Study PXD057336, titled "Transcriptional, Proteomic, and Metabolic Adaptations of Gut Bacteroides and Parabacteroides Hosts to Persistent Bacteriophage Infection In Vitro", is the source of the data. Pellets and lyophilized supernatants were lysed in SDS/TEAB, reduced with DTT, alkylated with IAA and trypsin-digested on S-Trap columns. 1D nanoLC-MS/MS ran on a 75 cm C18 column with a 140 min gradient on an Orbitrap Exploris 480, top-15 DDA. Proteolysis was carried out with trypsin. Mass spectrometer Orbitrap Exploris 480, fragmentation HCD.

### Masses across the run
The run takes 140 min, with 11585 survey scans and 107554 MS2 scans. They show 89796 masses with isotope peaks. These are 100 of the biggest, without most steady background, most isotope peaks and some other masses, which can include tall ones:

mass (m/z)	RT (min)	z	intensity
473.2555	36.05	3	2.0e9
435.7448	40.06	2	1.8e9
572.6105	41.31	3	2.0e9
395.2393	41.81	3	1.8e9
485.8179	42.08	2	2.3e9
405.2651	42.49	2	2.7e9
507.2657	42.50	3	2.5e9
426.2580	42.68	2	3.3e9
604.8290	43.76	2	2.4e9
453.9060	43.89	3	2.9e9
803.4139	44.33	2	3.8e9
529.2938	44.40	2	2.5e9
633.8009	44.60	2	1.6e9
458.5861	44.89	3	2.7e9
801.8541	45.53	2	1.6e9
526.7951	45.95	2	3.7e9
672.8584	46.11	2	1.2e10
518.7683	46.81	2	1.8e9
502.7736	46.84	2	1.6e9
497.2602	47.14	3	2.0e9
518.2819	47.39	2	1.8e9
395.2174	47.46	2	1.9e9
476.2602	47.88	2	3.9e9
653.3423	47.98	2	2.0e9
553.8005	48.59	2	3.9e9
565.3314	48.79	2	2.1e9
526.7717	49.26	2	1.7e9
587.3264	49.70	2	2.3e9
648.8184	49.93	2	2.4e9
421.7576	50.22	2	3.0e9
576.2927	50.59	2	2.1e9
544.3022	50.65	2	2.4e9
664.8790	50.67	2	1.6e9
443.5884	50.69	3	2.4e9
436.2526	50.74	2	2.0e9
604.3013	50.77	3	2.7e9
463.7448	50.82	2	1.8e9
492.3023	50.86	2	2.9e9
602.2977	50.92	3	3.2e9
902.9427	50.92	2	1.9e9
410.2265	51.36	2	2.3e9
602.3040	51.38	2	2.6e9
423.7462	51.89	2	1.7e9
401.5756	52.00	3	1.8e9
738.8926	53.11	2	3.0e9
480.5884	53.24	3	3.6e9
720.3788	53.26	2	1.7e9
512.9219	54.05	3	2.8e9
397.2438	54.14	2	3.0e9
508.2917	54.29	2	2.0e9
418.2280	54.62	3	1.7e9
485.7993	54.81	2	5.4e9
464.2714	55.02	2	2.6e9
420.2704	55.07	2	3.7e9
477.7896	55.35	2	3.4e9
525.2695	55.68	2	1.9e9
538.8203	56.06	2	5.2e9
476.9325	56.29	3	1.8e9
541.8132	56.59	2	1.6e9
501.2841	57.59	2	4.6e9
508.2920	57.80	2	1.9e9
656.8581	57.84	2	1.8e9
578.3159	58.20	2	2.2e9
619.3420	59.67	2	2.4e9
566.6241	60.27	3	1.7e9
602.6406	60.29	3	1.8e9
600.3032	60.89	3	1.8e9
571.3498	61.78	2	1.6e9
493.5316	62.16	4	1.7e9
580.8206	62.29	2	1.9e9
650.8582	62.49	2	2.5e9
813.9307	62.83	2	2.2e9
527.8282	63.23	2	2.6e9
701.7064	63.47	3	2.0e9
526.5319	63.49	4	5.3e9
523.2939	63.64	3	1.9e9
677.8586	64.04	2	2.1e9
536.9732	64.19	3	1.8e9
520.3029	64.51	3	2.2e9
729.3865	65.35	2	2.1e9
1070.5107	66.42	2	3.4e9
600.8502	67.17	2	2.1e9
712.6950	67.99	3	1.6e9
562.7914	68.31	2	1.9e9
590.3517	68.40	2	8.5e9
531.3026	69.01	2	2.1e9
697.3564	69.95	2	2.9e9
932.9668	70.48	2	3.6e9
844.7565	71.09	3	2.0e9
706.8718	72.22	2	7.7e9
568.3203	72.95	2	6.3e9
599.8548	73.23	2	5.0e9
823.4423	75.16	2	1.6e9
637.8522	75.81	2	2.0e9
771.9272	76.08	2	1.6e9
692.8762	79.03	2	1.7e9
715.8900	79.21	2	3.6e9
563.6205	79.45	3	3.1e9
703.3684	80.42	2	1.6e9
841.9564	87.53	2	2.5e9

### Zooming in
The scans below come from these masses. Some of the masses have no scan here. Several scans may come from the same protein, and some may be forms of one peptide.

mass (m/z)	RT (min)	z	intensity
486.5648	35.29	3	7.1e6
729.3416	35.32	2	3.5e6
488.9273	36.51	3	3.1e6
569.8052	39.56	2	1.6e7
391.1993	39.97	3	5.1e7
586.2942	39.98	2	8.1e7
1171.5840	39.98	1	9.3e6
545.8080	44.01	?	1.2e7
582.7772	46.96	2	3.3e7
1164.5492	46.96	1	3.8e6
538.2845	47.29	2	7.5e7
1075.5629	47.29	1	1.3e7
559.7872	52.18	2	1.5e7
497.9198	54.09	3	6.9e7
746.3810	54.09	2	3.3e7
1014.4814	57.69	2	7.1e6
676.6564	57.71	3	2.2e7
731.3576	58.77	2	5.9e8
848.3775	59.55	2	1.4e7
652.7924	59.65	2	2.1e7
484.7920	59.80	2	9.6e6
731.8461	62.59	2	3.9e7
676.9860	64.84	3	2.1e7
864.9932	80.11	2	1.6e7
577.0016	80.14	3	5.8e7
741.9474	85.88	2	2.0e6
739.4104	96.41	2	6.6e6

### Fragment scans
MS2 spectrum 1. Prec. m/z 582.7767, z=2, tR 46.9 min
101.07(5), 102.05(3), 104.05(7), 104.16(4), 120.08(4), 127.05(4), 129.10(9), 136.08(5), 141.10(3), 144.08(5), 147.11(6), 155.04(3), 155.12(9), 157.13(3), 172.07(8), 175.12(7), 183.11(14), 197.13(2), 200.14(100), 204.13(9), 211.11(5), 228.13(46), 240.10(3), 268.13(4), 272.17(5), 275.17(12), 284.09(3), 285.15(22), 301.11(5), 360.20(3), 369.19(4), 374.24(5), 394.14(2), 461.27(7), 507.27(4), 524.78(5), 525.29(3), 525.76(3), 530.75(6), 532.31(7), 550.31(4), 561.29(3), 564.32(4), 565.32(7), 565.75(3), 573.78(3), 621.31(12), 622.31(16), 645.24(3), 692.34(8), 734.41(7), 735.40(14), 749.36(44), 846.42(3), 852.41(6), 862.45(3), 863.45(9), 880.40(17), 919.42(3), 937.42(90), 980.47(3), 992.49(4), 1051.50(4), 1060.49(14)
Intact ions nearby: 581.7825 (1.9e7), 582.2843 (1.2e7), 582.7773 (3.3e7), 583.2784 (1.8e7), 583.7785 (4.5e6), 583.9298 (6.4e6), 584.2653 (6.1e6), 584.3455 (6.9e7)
Peptide matches:
1) NLGMGC[Carbamidomethyl]ASVAGK (near certain)
Protein: DUF362 domain-containing protein (DWX27_04685, A0A3E4L168, Bacteroides intestinalis)
Peak labels: 147.11 is y1; 204.13 is y2; 275.17 is y3; 374.24 is y4; 461.27 is y5; 532.31 is y6; 692.34 is y7; 749.36 is y8; 880.40 is y9; 937.42 is y10; 525.76 is y11(2+); 228.13 is b2; 285.15 is b3; 129.10 is y1-H2O; 211.11 is b2-NH3; 268.13 is b3-NH3; 200.14 is a2; 104.05 is immonium M
Probable second peptide in the scan: GNEQINFNAR, 2+, precursor 581.78. Ions: 172.07 is b2; 175.12 is y1; 301.11 is b3; 360.20 is y3; 507.27 is y4; 621.31 is y5; 862.45 is y7

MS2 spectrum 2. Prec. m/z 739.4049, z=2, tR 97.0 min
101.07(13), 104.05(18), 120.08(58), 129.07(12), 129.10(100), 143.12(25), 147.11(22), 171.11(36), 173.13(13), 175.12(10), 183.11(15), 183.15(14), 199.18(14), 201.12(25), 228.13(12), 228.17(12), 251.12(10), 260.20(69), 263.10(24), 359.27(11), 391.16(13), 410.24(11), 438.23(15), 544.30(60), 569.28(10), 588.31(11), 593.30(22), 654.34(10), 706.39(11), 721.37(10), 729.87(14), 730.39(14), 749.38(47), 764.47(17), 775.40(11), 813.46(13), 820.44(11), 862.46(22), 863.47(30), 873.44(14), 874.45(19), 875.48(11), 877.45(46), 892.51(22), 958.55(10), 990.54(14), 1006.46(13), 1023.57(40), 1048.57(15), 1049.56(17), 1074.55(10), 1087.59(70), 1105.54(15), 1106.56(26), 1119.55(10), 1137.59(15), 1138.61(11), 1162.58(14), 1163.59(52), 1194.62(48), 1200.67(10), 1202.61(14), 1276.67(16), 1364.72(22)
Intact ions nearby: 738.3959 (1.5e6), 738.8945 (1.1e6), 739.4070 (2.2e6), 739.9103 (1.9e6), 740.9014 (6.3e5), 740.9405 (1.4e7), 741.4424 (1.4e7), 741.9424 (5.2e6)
Peptide matches:
1) IGLGNMQYELVKI (near certain)
Protein: DUF362 domain-containing protein (DWX27_04685, A0A3E4L168, Bacteroides intestinalis)
Peak labels: 260.20 is y2; 359.27 is y3; 892.51 is y7; 1137.59 is y9; 1194.62 is y10; 1364.72 is y12; 171.11 is b2; 1006.46 is b9; 1119.55 is b10; 875.48 is y7-NH3; 438.23 is b5-NH3; 569.28 is b6-NH3; 143.12 is a2; 228.13 is internal GLG; 101.07 is immonium Q; 104.05 is immonium M
Probable second peptide in the scan: GAFDPLGNLTLM[Oxidation]GR, 2+, precursor 739.37. Ions: 129.07 is b2; 175.12 is y1; 391.16 is b4; 593.30 is y5; 706.39 is y6; 820.44 is y7; 877.45 is y8; 990.54 is y9; 1087.59 is y10; 1202.61 is y11

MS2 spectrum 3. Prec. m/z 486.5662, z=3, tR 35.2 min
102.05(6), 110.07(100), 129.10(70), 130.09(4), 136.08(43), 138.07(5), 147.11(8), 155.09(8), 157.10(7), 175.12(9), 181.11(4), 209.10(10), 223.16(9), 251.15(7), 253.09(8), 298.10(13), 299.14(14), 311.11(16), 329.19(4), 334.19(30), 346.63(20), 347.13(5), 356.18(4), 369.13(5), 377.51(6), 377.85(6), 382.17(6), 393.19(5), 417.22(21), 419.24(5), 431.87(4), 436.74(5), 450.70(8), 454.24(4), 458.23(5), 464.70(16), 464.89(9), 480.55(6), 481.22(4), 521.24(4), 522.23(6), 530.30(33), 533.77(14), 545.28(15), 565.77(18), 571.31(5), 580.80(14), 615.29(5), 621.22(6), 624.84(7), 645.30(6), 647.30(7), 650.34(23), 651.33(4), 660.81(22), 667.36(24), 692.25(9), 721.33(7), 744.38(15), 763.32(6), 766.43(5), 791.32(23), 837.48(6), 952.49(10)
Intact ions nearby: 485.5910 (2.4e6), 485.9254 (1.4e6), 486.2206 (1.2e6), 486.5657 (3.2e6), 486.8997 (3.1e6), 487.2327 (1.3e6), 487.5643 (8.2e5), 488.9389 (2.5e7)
Peptide matches:
1) HC[Carbamidomethyl]AHDAVHLNAGR (near certain)
Protein: DUF362 domain-containing protein (DWX27_04685, A0A3E4L168, Bacteroides intestinalis)
Peak labels: 175.12 is y1; 417.22 is y4; 530.30 is y5; 667.36 is y6; 334.19 is y6(2+); 766.43 is y7; 837.48 is y8; 419.24 is y8(2+); 952.49 is y9; 545.28 is y10(2+); 580.80 is y11(2+); 660.81 is y12(2+); 298.10 is b2; 369.13 is b3; 621.22 is b5; 311.11 is b5(2+); 692.25 is b6; 346.63 is b6(2+); 791.32 is b7; 464.70 is b8(2+); 521.24 is b9(2+); 650.34 is y6-NH3; 763.32 is a7; 181.11 is internal AH-CO; 209.10 is internal AH; 223.16 is internal HL-CO; 251.15 is internal HL; 253.09 is internal HD; 110.07 is immonium H

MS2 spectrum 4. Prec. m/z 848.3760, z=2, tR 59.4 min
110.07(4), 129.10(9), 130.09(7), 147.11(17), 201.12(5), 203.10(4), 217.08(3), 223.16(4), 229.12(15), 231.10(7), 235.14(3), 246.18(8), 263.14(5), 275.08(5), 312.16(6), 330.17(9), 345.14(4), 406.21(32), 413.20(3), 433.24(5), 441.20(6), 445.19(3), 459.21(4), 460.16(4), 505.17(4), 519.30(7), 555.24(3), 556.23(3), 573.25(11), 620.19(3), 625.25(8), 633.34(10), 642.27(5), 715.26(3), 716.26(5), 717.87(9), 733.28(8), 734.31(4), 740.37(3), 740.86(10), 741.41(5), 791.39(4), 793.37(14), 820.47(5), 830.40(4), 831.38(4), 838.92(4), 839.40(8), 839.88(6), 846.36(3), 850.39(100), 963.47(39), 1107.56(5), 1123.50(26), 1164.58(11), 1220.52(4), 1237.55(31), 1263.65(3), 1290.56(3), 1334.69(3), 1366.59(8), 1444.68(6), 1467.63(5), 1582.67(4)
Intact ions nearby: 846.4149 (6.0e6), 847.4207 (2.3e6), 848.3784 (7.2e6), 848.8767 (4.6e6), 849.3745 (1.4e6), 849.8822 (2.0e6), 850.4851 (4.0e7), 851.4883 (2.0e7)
Peptide matches:
1) IDTENC[Carbamidomethyl]IGC[Carbamidomethyl]NIC[Carbamidomethyl]VK (near certain)
Protein: DUF362 domain-containing protein (DWX27_04685, A0A3E4L168, Bacteroides intestinalis)
Peak labels: 147.11 is y1; 246.18 is y2; 406.21 is y3; 519.30 is y4; 633.34 is y5; 793.37 is y6; 850.39 is y7; 963.47 is y8; 1123.50 is y9; 1237.55 is y10; 1366.59 is y11; 1467.63 is y12; 1582.67 is y13; 229.12 is b2; 330.17 is b3; 459.21 is b4; 573.25 is b5; 733.28 is b6; 846.36 is b7; 1290.56 is b11; 129.10 is y1-H2O; 130.09 is y1-NH3; 1220.52 is y10-NH3; 312.16 is b3-H2O; 441.20 is b4-H2O; 555.24 is b5-H2O; 715.26 is b6-H2O; 716.26 is b6-NH3; 201.12 is a2; 203.10 is internal TE-CO; 217.08 is internal DT; 231.10 is internal TE; 275.08 is internal NC[Carbamidomethyl]; 345.14 is internal TEN; 445.19 is internal NC[Carbamidomethyl]IG; 460.16 is internal DTEN; 505.17 is internal TENC[Carbamidomethyl]
Probable second peptide in the scan: YVVAVGGC[Carbamidomethyl]AVSGGPFKK, 2+, precursor 848.45. Ions: 263.14 is b2; 433.24 is b4; 1107.56 is y11; 1164.58 is y12; 1263.65 is y13; 1334.69 is y14

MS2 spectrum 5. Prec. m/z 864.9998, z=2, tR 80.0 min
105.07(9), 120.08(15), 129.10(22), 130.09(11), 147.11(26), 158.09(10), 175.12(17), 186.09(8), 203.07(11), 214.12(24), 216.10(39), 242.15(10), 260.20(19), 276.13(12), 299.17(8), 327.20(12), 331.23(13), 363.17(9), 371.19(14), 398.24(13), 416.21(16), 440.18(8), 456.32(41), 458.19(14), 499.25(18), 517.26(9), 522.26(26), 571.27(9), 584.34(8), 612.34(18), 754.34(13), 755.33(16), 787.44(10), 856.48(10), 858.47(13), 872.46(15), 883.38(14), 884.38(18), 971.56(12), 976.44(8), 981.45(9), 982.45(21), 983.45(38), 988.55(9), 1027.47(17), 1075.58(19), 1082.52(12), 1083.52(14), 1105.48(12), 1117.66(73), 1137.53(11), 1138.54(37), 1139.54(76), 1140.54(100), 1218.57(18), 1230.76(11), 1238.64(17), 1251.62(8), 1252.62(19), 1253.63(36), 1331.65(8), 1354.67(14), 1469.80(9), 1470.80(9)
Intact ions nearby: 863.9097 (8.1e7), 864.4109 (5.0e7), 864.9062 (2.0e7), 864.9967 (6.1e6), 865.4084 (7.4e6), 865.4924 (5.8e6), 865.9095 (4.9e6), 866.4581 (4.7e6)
Peptide matches:
1) AGIEQLPLKDSFVAIK (very likely)
Protein: DUF362 domain-containing protein (DWX27_04685, A0A3E4L168, Bacteroides intestinalis)
Peak labels: 147.11 is y1; 260.20 is y2; 331.23 is y3; 1117.66 is y10; 1230.76 is y11; 242.15 is b3; 371.19 is b4; 499.25 is b5; 612.34 is b6; 1469.80 is b14; 129.10 is y1-H2O; 130.09 is y1-NH3; 584.34 is a6; 856.48 is prec-NH3(2+); 120.08 is immonium F; 1470.80 is b14 iso1
Probable second peptide in the scan: SQFQYSSAM[Oxidation]QVPVLK, 2+, precursor 864.93. Ions: 216.10 is b2; 363.17 is b3; 456.32 is y4; 988.55 is y9; 1075.58 is y10; 1238.64 is y11

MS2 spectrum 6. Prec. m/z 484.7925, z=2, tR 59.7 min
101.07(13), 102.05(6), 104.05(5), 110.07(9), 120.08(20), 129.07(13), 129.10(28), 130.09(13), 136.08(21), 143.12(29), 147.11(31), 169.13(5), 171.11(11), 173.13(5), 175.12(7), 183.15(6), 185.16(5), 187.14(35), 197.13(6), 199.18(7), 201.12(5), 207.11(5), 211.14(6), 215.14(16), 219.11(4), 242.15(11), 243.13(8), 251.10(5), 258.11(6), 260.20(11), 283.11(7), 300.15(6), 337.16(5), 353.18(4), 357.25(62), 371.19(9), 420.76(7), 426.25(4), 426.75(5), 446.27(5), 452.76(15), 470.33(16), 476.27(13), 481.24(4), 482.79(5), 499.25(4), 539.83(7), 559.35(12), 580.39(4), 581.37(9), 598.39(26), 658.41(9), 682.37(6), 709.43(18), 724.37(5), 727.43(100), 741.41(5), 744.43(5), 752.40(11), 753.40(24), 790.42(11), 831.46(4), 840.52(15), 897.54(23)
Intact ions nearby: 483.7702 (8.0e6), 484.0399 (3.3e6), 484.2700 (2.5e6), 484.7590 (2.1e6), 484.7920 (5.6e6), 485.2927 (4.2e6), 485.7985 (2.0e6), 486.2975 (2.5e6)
Compared with scan 5, this peptide measures about 760.41 Da lighter. The peaks in common include scan 5's b3, b5, y1 and y2. Moved by the same mass: that scan's y10 to 357.25 (y3 here), y11 to 470.33 (y4 here).
Peptide matches:
1) AGIEQLPLK (near certain)
Protein: DUF362 domain-containing protein (DWX27_04685, A0A3E4L168, Bacteroides intestinalis)
Peak labels: 147.11 is y1; 260.20 is y2; 357.25 is y3; 470.33 is y4; 598.39 is y5; 727.43 is y6; 840.52 is y7; 420.76 is y7(2+); 897.54 is y8; 129.07 is b2; 242.15 is b3; 499.25 is b5; 129.10 is y1-H2O; 130.09 is y1-NH3; 581.37 is y5-NH3; 709.43 is y6-H2O; 353.18 is b4-H2O; 481.24 is b5-H2O; 101.07 is a2; 476.27 is prec-NH3(2+); 143.12 is internal GI-CO; 171.11 is internal GI; 183.15 is internal LP-CO; 211.14 is internal LP; 215.14 is internal IE-CO; 243.13 is internal IE; 300.15 is internal GIE; 102.05 is immonium E

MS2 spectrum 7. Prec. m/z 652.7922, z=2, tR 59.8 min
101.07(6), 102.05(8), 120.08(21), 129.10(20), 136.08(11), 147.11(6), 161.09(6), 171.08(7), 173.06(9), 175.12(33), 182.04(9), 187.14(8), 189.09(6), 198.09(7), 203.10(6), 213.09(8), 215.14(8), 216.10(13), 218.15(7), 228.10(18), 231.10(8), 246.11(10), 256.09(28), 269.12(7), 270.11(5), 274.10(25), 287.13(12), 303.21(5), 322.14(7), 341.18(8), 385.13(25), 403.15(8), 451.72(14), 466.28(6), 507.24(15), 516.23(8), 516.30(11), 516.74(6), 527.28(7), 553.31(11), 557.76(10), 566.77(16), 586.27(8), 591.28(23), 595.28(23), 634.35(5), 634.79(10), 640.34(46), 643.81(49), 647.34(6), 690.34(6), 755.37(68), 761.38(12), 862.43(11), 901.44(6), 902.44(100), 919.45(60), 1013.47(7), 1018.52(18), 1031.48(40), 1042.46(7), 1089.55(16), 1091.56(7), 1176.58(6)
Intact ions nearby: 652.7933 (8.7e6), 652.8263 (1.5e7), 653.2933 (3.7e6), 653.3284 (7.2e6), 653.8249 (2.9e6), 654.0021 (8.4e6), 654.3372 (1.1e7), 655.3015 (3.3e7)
Peptide matches:
1) GTDEPEVIEC[Carbamidomethyl]R (likely)
2) GDTEPEVIEC[Carbamidomethyl]R (long shot)
Protein: Guanylate kinase (gmk, Q8A677, Bacteroides thetaiotaomicron), if the peptide is right
Peak labels (best match): 175.12 is y1; 902.44 is y7; 451.72 is y7(2+); 1031.48 is y8; 274.10 is b3; 403.15 is b4; 1013.47 is y8-H2O; 507.24 is y8-H2O(2+); 256.09 is b3-H2O; 385.13 is b4-H2O; 246.11 is a3; 102.05 is immonium E
Probable second peptide in the scan: QSAVGTNMPLMR, 2+, precursor 652.83. Ions: 216.10 is b2; 287.13 is b3; 647.34 is y5; 761.38 is y6; 862.43 is y7; 919.45 is y8; 1018.52 is y9; 1089.55 is y10; 1176.58 is y11

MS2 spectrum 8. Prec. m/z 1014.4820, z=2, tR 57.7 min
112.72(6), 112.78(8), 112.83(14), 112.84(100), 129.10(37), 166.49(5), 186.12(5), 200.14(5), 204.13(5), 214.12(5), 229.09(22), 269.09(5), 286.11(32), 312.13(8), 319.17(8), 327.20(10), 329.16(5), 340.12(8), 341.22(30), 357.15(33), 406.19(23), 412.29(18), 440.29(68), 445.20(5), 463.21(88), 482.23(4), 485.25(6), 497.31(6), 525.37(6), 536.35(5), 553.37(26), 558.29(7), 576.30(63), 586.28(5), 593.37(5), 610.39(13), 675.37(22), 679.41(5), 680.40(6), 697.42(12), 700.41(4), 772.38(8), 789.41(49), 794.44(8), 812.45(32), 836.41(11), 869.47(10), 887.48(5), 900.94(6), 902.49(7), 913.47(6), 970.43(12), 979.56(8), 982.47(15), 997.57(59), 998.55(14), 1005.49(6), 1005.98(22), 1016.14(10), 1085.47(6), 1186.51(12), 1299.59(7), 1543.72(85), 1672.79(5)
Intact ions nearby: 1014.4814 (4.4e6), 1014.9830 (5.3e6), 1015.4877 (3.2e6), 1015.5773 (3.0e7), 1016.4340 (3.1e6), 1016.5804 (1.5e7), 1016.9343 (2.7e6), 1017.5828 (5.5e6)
Peptide matches:
1) NNGAKPFLTDC[Carbamidomethyl]NTLYSGR (near certain)
Protein: DUF362 domain-containing protein (DWX27_04685, A0A3E4L168, Bacteroides intestinalis)
Peak labels: 482.23 is y4; 970.43 is y8; 1085.47 is y9; 1186.51 is y10; 1299.59 is y11; 1543.72 is y13; 772.38 is y13(2+); 836.41 is y14(2+); 229.09 is b2; 286.11 is b3; 357.15 is b4; 485.25 is b5; 269.09 is b3-NH3; 340.12 is b4-NH3; 329.16 is a4; 1005.49 is prec-H2O(2+); 1005.98 is prec-NH3(2+)

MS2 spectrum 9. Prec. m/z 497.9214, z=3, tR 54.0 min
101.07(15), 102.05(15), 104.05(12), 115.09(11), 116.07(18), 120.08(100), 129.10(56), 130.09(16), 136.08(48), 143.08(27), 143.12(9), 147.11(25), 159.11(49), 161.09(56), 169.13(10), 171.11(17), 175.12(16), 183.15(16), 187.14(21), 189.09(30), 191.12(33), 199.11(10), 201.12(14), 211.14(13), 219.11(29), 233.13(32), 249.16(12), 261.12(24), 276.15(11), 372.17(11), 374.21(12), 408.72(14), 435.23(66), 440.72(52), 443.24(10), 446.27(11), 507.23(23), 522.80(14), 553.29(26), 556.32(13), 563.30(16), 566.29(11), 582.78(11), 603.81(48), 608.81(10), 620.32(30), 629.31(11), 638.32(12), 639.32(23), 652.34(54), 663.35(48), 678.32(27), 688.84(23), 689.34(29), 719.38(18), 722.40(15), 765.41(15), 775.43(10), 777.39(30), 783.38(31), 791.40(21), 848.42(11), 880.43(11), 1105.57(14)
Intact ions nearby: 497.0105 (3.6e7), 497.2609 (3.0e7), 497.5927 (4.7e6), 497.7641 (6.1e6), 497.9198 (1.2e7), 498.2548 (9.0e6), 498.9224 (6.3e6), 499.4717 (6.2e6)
Peptide matches:
1) TSPTSNLLDKMER (near certain)
Protein: DUF362 domain-containing protein (DWX27_04685, A0A3E4L168, Bacteroides intestinalis)
Peak labels: 175.12 is y1; 563.30 is y4; 678.32 is y5; 791.40 is y6; 1105.57 is y9; 553.29 is y9(2+); 603.81 is y10(2+); 652.34 is y11(2+); 435.23 is y11(3+); 189.09 is b2; 161.09 is a2; 102.05 is immonium E; 104.05 is immonium M

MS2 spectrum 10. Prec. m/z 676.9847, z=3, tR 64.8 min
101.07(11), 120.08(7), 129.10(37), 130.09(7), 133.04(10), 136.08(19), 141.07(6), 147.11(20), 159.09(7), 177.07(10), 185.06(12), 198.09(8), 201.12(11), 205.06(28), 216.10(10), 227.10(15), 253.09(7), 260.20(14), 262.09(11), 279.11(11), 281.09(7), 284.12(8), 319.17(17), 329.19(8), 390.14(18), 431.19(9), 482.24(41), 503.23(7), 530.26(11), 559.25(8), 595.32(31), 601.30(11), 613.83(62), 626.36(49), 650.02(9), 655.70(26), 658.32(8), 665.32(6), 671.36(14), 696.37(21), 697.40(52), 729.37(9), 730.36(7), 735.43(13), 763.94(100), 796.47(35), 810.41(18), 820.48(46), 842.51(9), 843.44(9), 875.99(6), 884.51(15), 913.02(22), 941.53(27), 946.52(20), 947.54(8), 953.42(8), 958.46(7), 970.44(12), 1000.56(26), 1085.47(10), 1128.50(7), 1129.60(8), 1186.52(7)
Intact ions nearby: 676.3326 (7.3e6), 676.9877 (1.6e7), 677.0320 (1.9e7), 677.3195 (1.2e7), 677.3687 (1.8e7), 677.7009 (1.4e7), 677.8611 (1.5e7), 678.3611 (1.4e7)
Compared with scan 8, this peptide measures about 0.98 Da heavier. Recurring here: that scan's y4, y8, y9 and y10.
Peptide matches:
1) NN[Deamidated]GAKPFLTDC[Carbamidomethyl]NTLYSGR (likely)
2) N[Deamidated]NGAKPFLTDC[Carbamidomethyl]NTLYSGR (long shot)
Protein: DUF362 domain-containing protein (DWX27_04685, A0A3E4L168, Bacteroides intestinalis)
Peak labels (best match): 319.17 is y3; 482.24 is y4; 595.32 is y5; 696.37 is y6; 810.41 is y7; 970.44 is y8; 1085.47 is y9; 1186.52 is y10; 730.36 is b7; 843.44 is b8; 530.26 is b10(2+); 953.42 is y8-NH3; 120.08 is immonium F; 133.04 is immonium C(cam); 136.08 is immonium Y

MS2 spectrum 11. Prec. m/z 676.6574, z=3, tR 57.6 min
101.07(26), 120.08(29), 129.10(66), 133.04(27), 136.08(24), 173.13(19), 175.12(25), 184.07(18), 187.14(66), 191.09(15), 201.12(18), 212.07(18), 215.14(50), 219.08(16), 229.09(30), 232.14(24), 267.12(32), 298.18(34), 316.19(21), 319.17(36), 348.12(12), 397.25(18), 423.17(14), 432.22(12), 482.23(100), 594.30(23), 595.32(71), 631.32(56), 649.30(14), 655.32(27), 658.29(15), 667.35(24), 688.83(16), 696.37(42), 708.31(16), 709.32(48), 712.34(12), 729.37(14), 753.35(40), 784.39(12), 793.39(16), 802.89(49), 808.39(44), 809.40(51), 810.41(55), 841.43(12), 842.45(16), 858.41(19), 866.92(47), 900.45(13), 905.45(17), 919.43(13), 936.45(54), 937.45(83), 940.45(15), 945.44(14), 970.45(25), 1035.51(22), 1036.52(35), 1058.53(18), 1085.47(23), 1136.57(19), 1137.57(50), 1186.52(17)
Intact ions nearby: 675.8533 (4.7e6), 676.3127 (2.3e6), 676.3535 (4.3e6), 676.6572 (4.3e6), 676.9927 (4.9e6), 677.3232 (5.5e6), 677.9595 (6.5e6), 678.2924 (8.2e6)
Same neutral mass as scan 8, in a different charge state and at about the same time. Shared peaks include that scan's b2, y4, y8, y9 and y10.
Peptide matches:
1) NNGAKPFLTDC[Carbamidomethyl]NTLYSGR (near certain)
Protein: DUF362 domain-containing protein (DWX27_04685, A0A3E4L168, Bacteroides intestinalis)
Peak labels: 175.12 is y1; 232.14 is y2; 319.17 is y3; 482.23 is y4; 595.32 is y5; 696.37 is y6; 810.41 is y7; 970.45 is y8; 1085.47 is y9; 1186.52 is y10; 900.45 is y16(2+); 229.09 is b2; 729.37 is b7; 842.45 is b8; 1058.53 is b10; 793.39 is y7-NH3; 212.07 is b2-NH3; 712.34 is b7-NH3; 658.29 is b12-NH3(2+); 120.08 is immonium F; 133.04 is immonium C(cam); 136.08 is immonium Y
Probable second peptide in the scan: TLTVQVDGQAYR, 2+, precursor 675.85. Ions: 215.14 is b2; 316.19 is b3; 594.30 is y5; 709.32 is y6; 808.39 is y7; 936.45 is y8; 1136.57 is y10

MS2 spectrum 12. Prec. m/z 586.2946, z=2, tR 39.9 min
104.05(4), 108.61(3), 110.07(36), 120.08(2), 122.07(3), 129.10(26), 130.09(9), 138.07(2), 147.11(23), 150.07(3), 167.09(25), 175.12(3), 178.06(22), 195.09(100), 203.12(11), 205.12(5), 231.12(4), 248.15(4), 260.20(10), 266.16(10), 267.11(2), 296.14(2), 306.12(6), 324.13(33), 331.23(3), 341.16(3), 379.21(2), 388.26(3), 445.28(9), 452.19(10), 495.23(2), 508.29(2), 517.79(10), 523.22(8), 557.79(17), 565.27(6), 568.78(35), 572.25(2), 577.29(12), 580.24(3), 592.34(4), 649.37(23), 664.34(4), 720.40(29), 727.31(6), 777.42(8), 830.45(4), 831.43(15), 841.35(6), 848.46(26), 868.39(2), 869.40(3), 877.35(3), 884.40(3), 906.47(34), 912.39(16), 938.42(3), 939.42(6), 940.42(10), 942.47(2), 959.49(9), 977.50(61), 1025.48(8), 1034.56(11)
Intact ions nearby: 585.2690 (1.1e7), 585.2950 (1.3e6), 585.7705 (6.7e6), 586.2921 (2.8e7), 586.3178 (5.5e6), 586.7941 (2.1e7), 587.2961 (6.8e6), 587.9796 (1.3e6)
Peptide matches:
1) GHEQAGFGGALK (near certain)
Protein: DUF362 domain-containing protein (DWX27_04685, A0A3E4L168, Bacteroides intestinalis)
Peak labels: 147.11 is y1; 260.20 is y2; 331.23 is y3; 388.26 is y4; 445.28 is y5; 592.34 is y6; 649.37 is y7; 720.40 is y8; 848.46 is y9; 977.50 is y10; 557.79 is y11(2+); 195.09 is b2; 324.13 is b3; 452.19 is b4; 523.22 is b5; 580.24 is b6; 727.31 is b7; 841.35 is b9; 912.39 is b10; 1025.48 is b11; 129.10 is y1-H2O; 130.09 is y1-NH3; 831.43 is y9-NH3; 959.49 is y10-H2O; 306.12 is b3-H2O; 167.09 is a2; 296.14 is a3; 495.23 is a5; 884.40 is a10; 577.29 is prec-H2O(2+); 267.11 is internal HE; 110.07 is immonium H; 120.08 is immonium F
Probable second peptide in the scan: HKELVGEGFR, 2+, precursor 586.31. Ions: 175.12 is y1; 266.16 is b2; 379.21 is y3; 508.29 is b4; 565.27 is y5; 664.34 is y6; 777.42 is y7; 906.47 is y8; 1034.56 is y9

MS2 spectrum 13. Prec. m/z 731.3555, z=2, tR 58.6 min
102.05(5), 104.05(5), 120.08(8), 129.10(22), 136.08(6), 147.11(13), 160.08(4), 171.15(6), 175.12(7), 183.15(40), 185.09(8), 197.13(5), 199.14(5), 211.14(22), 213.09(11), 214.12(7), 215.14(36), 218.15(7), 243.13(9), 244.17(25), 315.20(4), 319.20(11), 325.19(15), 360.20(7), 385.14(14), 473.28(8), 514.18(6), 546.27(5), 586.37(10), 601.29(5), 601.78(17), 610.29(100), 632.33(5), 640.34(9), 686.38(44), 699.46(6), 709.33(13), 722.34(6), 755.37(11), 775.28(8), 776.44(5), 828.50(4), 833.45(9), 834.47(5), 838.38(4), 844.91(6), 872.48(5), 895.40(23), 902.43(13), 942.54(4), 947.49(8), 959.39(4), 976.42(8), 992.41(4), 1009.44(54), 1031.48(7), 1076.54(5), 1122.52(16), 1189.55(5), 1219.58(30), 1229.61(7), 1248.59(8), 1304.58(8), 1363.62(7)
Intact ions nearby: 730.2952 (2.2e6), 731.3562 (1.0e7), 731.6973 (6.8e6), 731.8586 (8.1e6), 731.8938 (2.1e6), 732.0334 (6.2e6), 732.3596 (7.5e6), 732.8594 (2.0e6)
Peptide matches:
1) EIPLNGEYC[Carbamidomethyl]AAPK (near certain)
Protein: DUF362 domain-containing protein (DWX27_04685, A0A3E4L168, Bacteroides intestinalis)
Peak labels: 147.11 is y1; 244.17 is y2; 315.20 is y3; 546.27 is y5; 709.33 is y6; 838.38 is y7; 895.40 is y8; 1009.44 is y9; 1122.52 is y10; 1219.58 is y11; 610.29 is y11(2+); 243.13 is b2; 129.10 is y1-H2O; 992.41 is y9-NH3; 601.29 is y11-H2O(2+); 601.78 is y11-NH3(2+); 102.05 is a1; 215.14 is a2; 183.15 is internal IP-CO; 211.14 is internal IP; 325.19 is internal PLN; 136.08 is immonium Y
Probable second peptide in the scan: VNYKGTLIDGTEFDSSYKR, 3+, precursor 731.70. Ions: 175.12 is y1; 214.12 is b2; 640.34 is y5; 755.37 is y6; 902.43 is y7; 1031.48 is y8; 1189.55 is y10; 1304.58 is y11

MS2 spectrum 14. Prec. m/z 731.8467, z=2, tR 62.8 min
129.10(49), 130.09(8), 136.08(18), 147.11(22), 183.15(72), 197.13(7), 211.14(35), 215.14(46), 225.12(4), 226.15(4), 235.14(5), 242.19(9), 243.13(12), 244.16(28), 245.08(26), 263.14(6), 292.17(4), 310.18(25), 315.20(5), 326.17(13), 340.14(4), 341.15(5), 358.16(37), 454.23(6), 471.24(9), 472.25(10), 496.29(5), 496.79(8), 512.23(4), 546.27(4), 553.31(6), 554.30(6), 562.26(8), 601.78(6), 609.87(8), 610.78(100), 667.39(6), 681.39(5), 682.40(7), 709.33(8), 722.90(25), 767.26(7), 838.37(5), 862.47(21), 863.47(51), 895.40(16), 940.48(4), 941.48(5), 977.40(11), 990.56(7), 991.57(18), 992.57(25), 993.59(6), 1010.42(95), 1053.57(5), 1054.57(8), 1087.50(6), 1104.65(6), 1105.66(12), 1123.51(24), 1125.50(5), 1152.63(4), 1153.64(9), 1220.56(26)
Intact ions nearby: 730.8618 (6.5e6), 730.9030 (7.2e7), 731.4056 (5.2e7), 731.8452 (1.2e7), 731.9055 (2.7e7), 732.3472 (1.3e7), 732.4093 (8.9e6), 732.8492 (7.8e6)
Against scan 13, the neutral mass is about 0.98 Da heavier. Shared peaks include scan 13's b2, y1, y2, y3, y5, y6, y7 and y8. Shifted by that mass, divided by the ion's charge: scan 13's y9 to 1010.42, y10 to 1123.51, y11 to 1220.56, y11(2+) to 610.78.
Peptide matches:
1) EIPLN[Deamidated]GEYC[Carbamidomethyl]AAPK (near certain)
Protein: DUF362 domain-containing protein (DWX27_04685, A0A3E4L168, Bacteroides intestinalis)
Peak labels: 147.11 is y1; 244.16 is y2; 315.20 is y3; 546.27 is y5; 709.33 is y6; 838.37 is y7; 895.40 is y8; 1010.42 is y9; 1123.51 is y10; 562.26 is y10(2+); 1220.56 is y11; 610.78 is y11(2+); 243.13 is b2; 129.10 is y1-H2O; 130.09 is y1-NH3; 226.15 is y2-H2O; 601.78 is y11-H2O(2+); 225.12 is b2-H2O; 215.14 is a2; 183.15 is internal IP-CO; 211.14 is internal IP; 326.17 is internal PLN[Deamidated]; 512.23 is internal PLN[Deamidated]GE; 136.08 is immonium Y

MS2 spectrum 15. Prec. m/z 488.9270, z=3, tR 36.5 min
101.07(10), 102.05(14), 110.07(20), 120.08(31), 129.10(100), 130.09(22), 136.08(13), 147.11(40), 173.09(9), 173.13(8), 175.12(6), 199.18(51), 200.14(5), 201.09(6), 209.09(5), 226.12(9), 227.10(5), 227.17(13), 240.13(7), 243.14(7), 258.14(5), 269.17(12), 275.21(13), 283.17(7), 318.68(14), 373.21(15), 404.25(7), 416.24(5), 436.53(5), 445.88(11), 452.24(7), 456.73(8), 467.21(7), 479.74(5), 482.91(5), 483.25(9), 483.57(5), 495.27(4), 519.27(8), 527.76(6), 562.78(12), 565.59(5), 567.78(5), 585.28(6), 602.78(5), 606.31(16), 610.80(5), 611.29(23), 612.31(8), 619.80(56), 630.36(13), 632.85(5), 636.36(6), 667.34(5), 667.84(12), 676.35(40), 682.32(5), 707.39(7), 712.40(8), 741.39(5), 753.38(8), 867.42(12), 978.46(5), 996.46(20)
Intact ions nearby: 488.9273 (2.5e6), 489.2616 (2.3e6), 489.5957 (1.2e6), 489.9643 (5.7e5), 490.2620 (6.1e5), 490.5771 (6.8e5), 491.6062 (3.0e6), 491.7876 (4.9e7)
Peptide matches:
1) LLNKENFSDEKK (near certain)
Protein: Sensor histidine kinase TmoS (tmoS_9, A0A6N2WL04, Bacteroides intestinalis)
Peak labels: 147.11 is y1; 275.21 is y2; 404.25 is y3; 519.27 is y4; 606.31 is y5; 753.38 is y6; 867.42 is y7; 996.46 is y8; 562.78 is y9(2+); 619.80 is y10(2+); 676.35 is y11(2+); 227.17 is b2; 712.40 is b6; 129.10 is y1-H2O; 130.09 is y1-NH3; 978.46 is y8-H2O; 610.80 is y10-H2O(2+); 611.29 is y10-NH3(2+); 667.34 is y11-H2O(2+); 667.84 is y11-NH3(2+); 199.18 is a2; 483.25 is prec-NH3(3+); 240.13 is internal KE-H2O; 243.14 is internal NK; 258.14 is internal KE; 102.05 is immonium E; 120.08 is immonium F
Probable second peptide in the scan: RAHSIAAQGGINAAK, 3+, precursor 488.94. Ions: 452.24 is b4; 630.36 is y7; 636.36 is b6; 707.39 is b7

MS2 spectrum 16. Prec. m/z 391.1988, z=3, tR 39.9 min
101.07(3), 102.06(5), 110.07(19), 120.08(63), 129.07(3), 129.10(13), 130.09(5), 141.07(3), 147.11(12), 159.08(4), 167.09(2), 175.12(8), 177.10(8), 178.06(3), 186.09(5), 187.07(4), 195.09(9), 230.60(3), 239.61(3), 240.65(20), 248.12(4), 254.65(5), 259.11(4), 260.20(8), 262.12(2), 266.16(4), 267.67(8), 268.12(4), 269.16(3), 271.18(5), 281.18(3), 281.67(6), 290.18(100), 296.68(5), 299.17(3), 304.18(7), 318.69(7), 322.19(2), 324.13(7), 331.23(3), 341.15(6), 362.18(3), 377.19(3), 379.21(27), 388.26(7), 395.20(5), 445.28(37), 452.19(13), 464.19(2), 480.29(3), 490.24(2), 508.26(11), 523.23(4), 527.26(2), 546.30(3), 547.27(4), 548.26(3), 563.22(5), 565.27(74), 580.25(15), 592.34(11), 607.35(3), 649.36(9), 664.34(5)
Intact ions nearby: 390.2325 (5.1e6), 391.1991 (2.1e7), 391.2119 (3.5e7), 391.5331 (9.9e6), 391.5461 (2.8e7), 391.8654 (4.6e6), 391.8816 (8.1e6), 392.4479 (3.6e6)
Same neutral mass as scan 12, in a different charge state and at about the same time. Shared peaks include that scan's b6, y1, y2, y3, y4, y5, y6 and y7.
Peptide matches:
1) GHEQAGFGGALK (near certain)
Protein: DUF362 domain-containing protein (DWX27_04685, A0A3E4L168, Bacteroides intestinalis)
Peak labels: 147.11 is y1; 260.20 is y2; 331.23 is y3; 388.26 is y4; 445.28 is y5; 592.34 is y6; 296.68 is y6(2+); 649.36 is y7; 195.09 is b2; 324.13 is b3; 452.19 is b4; 523.23 is b5; 262.12 is b5(2+); 580.25 is b6; 129.10 is y1-H2O; 130.09 is y1-NH3; 563.22 is b6-NH3; 167.09 is a2; 186.09 is internal GGA; 299.17 is internal GGAL; 101.07 is immonium Q; 102.06 is immonium E; 110.07 is immonium H; 120.08 is immonium F
Probable second peptide in the scan: HKELVGEGFR, 3+, precursor 391.21. Ions: 175.12 is y1; 266.16 is b2; 322.19 is y2; 379.21 is y3; 395.20 is b3; 565.27 is y5; 607.35 is b5; 664.34 is y6

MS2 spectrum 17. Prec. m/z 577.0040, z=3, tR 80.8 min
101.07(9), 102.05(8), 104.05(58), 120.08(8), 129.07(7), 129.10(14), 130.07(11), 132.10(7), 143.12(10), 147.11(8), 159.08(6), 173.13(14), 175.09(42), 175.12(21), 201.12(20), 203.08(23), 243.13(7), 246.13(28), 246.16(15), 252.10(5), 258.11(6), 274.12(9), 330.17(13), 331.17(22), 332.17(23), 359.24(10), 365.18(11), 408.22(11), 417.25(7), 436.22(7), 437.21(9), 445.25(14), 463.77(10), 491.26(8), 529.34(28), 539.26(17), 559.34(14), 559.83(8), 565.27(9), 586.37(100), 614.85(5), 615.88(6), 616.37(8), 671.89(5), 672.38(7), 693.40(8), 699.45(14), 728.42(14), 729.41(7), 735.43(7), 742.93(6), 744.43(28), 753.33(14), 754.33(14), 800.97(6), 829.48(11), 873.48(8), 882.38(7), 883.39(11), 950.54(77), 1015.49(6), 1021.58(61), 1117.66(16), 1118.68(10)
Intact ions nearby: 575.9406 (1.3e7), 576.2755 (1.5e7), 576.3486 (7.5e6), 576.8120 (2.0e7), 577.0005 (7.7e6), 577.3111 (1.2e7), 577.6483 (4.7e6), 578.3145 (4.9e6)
Compared with scan 6, this peptide measures about 760.42 Da heavier. Shared peaks include scan 6's b2 and y1. Shifted by that mass, divided by the ion's charge: that scan's y3 to 1117.66 (y10 here), y7(2+) to 800.97 (y14(2+) here).
Peptide matches:
1) AGIEQLPLKDSFVAIK (very likely)
Protein: DUF362 domain-containing protein (DWX27_04685, A0A3E4L168, Bacteroides intestinalis)
Peak labels: 147.11 is y1; 1117.66 is y10; 559.34 is y10(2+); 615.88 is y11(2+); 744.43 is y13(2+); 800.97 is y14(2+); 829.48 is y15(2+); 129.07 is b2; 129.10 is y1-H2O; 735.43 is y13-H2O(2+); 101.07 is a2; 102.05 is immonium E; 120.08 is immonium F; 616.37 is y11(2+) iso1
Probable second peptide in the scan: GTDTTIGVVEGMQFDR, 3+, precursor 575.94. Ions: 159.08 is b2; 175.12 is y1; 437.21 is y3; 565.27 is y4; 753.33 is y6; 882.38 is y7

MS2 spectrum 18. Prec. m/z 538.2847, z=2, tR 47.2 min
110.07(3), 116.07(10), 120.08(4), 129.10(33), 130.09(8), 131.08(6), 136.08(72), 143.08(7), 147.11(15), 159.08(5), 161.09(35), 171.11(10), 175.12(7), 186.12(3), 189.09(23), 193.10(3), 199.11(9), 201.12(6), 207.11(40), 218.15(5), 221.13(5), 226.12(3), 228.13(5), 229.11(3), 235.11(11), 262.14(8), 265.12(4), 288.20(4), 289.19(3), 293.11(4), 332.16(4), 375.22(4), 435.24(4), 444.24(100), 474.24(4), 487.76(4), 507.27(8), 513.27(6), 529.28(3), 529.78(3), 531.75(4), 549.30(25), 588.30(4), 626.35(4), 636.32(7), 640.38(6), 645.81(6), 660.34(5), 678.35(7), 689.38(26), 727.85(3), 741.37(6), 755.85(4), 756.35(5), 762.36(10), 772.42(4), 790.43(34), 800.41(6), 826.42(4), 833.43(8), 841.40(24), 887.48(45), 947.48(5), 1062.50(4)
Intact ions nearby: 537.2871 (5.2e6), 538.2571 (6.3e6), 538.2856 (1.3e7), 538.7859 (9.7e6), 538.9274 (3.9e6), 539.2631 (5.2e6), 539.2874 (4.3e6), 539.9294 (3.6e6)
Compared with scan 9, the neutral mass is about 416.19 Da lighter. Recurring here: that scan's b2. Shifted by that mass, divided by the ion's charge: scan 9's y4 to 147.11 (y1 here), y5 to 262.14 (y2 here), y6 to 375.22 (y3 here), y9 to 689.38 (y6 here), y11(2+) to 444.24 (y8(2+) here).
Peptide matches:
1) TSPTSNLLDK (near certain)
Protein: DUF362 domain-containing protein (DWX27_04685, A0A3E4L168, Bacteroides intestinalis)
Peak labels: 147.11 is y1; 262.14 is y2; 375.22 is y3; 689.38 is y6; 790.43 is y7; 887.48 is y8; 444.24 is y8(2+); 487.76 is y9(2+); 189.09 is b2; 129.10 is y1-H2O; 130.09 is y1-NH3; 772.42 is y7-H2O; 435.24 is y8-H2O(2+); 161.09 is a2; 529.28 is prec-H2O(2+); 171.11 is internal PT-CO; 199.11 is internal PT; 228.13 is internal NL; 513.27 is internal PTSNL; 626.35 is internal PTSNLL; 529.78 is prec-H2O(2+) iso1

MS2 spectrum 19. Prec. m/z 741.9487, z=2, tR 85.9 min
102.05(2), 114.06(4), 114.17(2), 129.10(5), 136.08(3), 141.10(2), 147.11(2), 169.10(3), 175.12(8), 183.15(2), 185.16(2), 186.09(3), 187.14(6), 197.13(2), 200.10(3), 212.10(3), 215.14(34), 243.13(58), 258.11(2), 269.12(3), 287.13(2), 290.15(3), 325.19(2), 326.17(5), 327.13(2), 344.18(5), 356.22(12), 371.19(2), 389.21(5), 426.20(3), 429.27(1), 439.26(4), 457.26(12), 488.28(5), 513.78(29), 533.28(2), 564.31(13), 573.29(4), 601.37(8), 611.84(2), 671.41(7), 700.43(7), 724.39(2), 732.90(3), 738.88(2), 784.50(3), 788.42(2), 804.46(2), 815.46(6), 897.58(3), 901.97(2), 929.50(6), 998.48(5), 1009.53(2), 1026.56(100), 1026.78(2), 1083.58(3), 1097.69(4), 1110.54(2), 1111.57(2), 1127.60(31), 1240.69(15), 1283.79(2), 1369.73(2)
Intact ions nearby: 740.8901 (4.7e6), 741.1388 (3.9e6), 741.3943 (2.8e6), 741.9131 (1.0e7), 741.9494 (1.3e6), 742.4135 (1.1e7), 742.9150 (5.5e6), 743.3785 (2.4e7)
Peptide matches:
1) AQSVSLLLPVTVQK (very likely)
Protein: Sensor histidine kinase TmoS (tmoS_9, A0A6N2WL04, Bacteroides intestinalis)
Peak labels: 147.11 is y1; 671.41 is y6; 784.50 is y7; 897.58 is y8; 1097.69 is y10; 1283.79 is y12; 200.10 is b2; 287.13 is b3; 129.10 is y1-H2O; 269.12 is b3-H2O
Probable second peptide in the scan: LEITPNDVLVVDR, 2+, precursor 741.91. Ions: 175.12 is y1; 243.13 is b2; 290.15 is y2; 356.22 is b3; 389.21 is y3; 457.26 is b4; 488.28 is y4; 601.37 is y5; 700.43 is y6; 815.46 is y7; 929.50 is y8; 1026.56 is y9; 1127.60 is y10; 1240.69 is y11; 1369.73 is y12

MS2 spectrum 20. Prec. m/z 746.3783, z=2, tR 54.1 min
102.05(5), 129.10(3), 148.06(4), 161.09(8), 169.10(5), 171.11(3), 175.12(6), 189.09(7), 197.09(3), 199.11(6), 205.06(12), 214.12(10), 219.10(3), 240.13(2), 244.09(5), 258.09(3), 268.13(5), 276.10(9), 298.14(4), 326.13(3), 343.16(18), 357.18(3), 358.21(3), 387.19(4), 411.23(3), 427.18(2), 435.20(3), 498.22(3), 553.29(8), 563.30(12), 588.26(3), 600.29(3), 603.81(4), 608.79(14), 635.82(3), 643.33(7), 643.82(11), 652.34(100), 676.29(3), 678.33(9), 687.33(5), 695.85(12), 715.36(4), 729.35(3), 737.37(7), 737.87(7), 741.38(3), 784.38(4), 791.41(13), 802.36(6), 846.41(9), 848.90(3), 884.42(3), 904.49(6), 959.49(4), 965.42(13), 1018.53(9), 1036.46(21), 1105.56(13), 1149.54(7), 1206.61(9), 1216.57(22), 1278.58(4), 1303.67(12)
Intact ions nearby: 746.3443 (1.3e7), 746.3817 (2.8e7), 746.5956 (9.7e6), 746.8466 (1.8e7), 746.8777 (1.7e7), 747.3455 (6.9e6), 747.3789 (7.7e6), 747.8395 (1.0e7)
Same neutral mass as scan 9, in a different charge state and at about the same time. The peaks in common include scan 9's y1, y4, y5, y6, y9, y9(2+), y10(2+) and y11(2+).
Peptide matches:
1) TSPTSNLLDKMER (near certain)
Protein: DUF362 domain-containing protein (DWX27_04685, A0A3E4L168, Bacteroides intestinalis)
Peak labels: 175.12 is y1; 435.20 is y3; 563.30 is y4; 678.33 is y5; 791.41 is y6; 904.49 is y7; 1018.53 is y8; 1105.56 is y9; 553.29 is y9(2+); 1206.61 is y10; 603.81 is y10(2+); 1303.67 is y11; 652.34 is y11(2+); 695.85 is y12(2+); 189.09 is b2; 387.19 is b4; 588.26 is b6; 643.33 is y11-H2O(2+); 643.82 is y11-NH3(2+); 687.33 is y12-NH3(2+); 268.13 is b3-H2O; 161.09 is a2; 737.37 is prec-H2O(2+); 737.87 is prec-NH3(2+); 171.11 is internal PT-CO; 199.11 is internal PT; 102.05 is immonium E
Probable second peptide in the scan: VNEIAYDVDDNPK, 2+, precursor 746.35. Ions: 214.12 is b2; 343.16 is b3; 358.21 is y3; 802.36 is y7; 965.42 is y8; 1036.46 is y9; 1149.54 is y10; 1278.58 is y11

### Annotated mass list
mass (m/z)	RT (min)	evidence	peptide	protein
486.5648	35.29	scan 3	HC[Carbamidomethyl]AHDAVHLNAGR	DUF362 domain-containing protein (A0A3E4L168)
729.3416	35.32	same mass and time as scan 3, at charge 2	HC[Carbamidomethyl]AHDAVHLNAGR	DUF362 domain-containing protein (A0A3E4L168)
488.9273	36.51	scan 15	LLNKENFSDEKK	Sensor histidine kinase TmoS (A0A6N2WL04)
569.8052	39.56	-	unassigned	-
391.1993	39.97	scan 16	GHEQAGFGGALK	DUF362 domain-containing protein (A0A3E4L168)
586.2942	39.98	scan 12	GHEQAGFGGALK	DUF362 domain-containing protein (A0A3E4L168)
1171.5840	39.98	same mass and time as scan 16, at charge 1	GHEQAGFGGALK	DUF362 domain-containing protein (A0A3E4L168)
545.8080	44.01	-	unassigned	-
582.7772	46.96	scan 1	NLGMGC[Carbamidomethyl]ASVAGK	DUF362 domain-containing protein (A0A3E4L168)
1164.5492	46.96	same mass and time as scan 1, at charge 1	NLGMGC[Carbamidomethyl]ASVAGK	DUF362 domain-containing protein (A0A3E4L168)
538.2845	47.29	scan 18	TSPTSNLLDK	DUF362 domain-containing protein (A0A3E4L168)
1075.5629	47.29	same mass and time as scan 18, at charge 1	TSPTSNLLDK	DUF362 domain-containing protein (A0A3E4L168)
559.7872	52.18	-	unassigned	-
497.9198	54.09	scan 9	TSPTSNLLDKMER	DUF362 domain-containing protein (A0A3E4L168)
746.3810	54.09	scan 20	TSPTSNLLDKMER	DUF362 domain-containing protein (A0A3E4L168)
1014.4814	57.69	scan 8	NNGAKPFLTDC[Carbamidomethyl]NTLYSGR	DUF362 domain-containing protein (A0A3E4L168)
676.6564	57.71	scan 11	NNGAKPFLTDC[Carbamidomethyl]NTLYSGR	DUF362 domain-containing protein (A0A3E4L168)
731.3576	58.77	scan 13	EIPLNGEYC[Carbamidomethyl]AAPK	DUF362 domain-containing protein (A0A3E4L168)
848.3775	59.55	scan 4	IDTENC[Carbamidomethyl]IGC[Carbamidomethyl]NIC[Carbamidomethyl]VK	DUF362 domain-containing protein (A0A3E4L168)
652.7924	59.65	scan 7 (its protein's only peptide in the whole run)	GTDEPEVIEC[Carbamidomethyl]R (uncertain)	gmk, if the peptide is right (rests on one peptide)
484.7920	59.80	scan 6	AGIEQLPLK	DUF362 domain-containing protein (A0A3E4L168)
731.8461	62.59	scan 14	EIPLN[Deamidated]GEYC[Carbamidomethyl]AAPK	DUF362 domain-containing protein (A0A3E4L168)
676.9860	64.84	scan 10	NN[Deamidated]GAKPFLTDC[Carbamidomethyl]NTLYSGR (site uncertain)	DUF362 domain-containing protein (A0A3E4L168)
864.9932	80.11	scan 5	AGIEQLPLKDSFVAIK	DUF362 domain-containing protein (A0A3E4L168)
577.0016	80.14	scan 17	AGIEQLPLKDSFVAIK	DUF362 domain-containing protein (A0A3E4L168)
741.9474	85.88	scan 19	AQSVSLLLPVTVQK	Sensor histidine kinase TmoS (A0A6N2WL04)
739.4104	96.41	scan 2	IGLGNMQYELVKI	DUF362 domain-containing protein (A0A3E4L168)

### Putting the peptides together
- Scans 1, 2, 3, 4, 5, 6, 8, 9, 10, 11, 12, 13, 14, 16, 17, 18 and 20: 11 peptides of DUF362 domain-containing protein (DWX27_04685, A0A3E4L168, Bacteroides intestinalis). These scans cover residues 13-25, 30-45, 71-88, 126-138, 157-180, 191-217 and 361-373 of its 373 residues.
- Scans 15 and 19: 2 peptides of Sensor histidine kinase TmoS (tmoS_9, A0A6N2WL04, Bacteroides intestinalis). These scans cover residues 662-673 and 1035-1048 of its 1313 residues.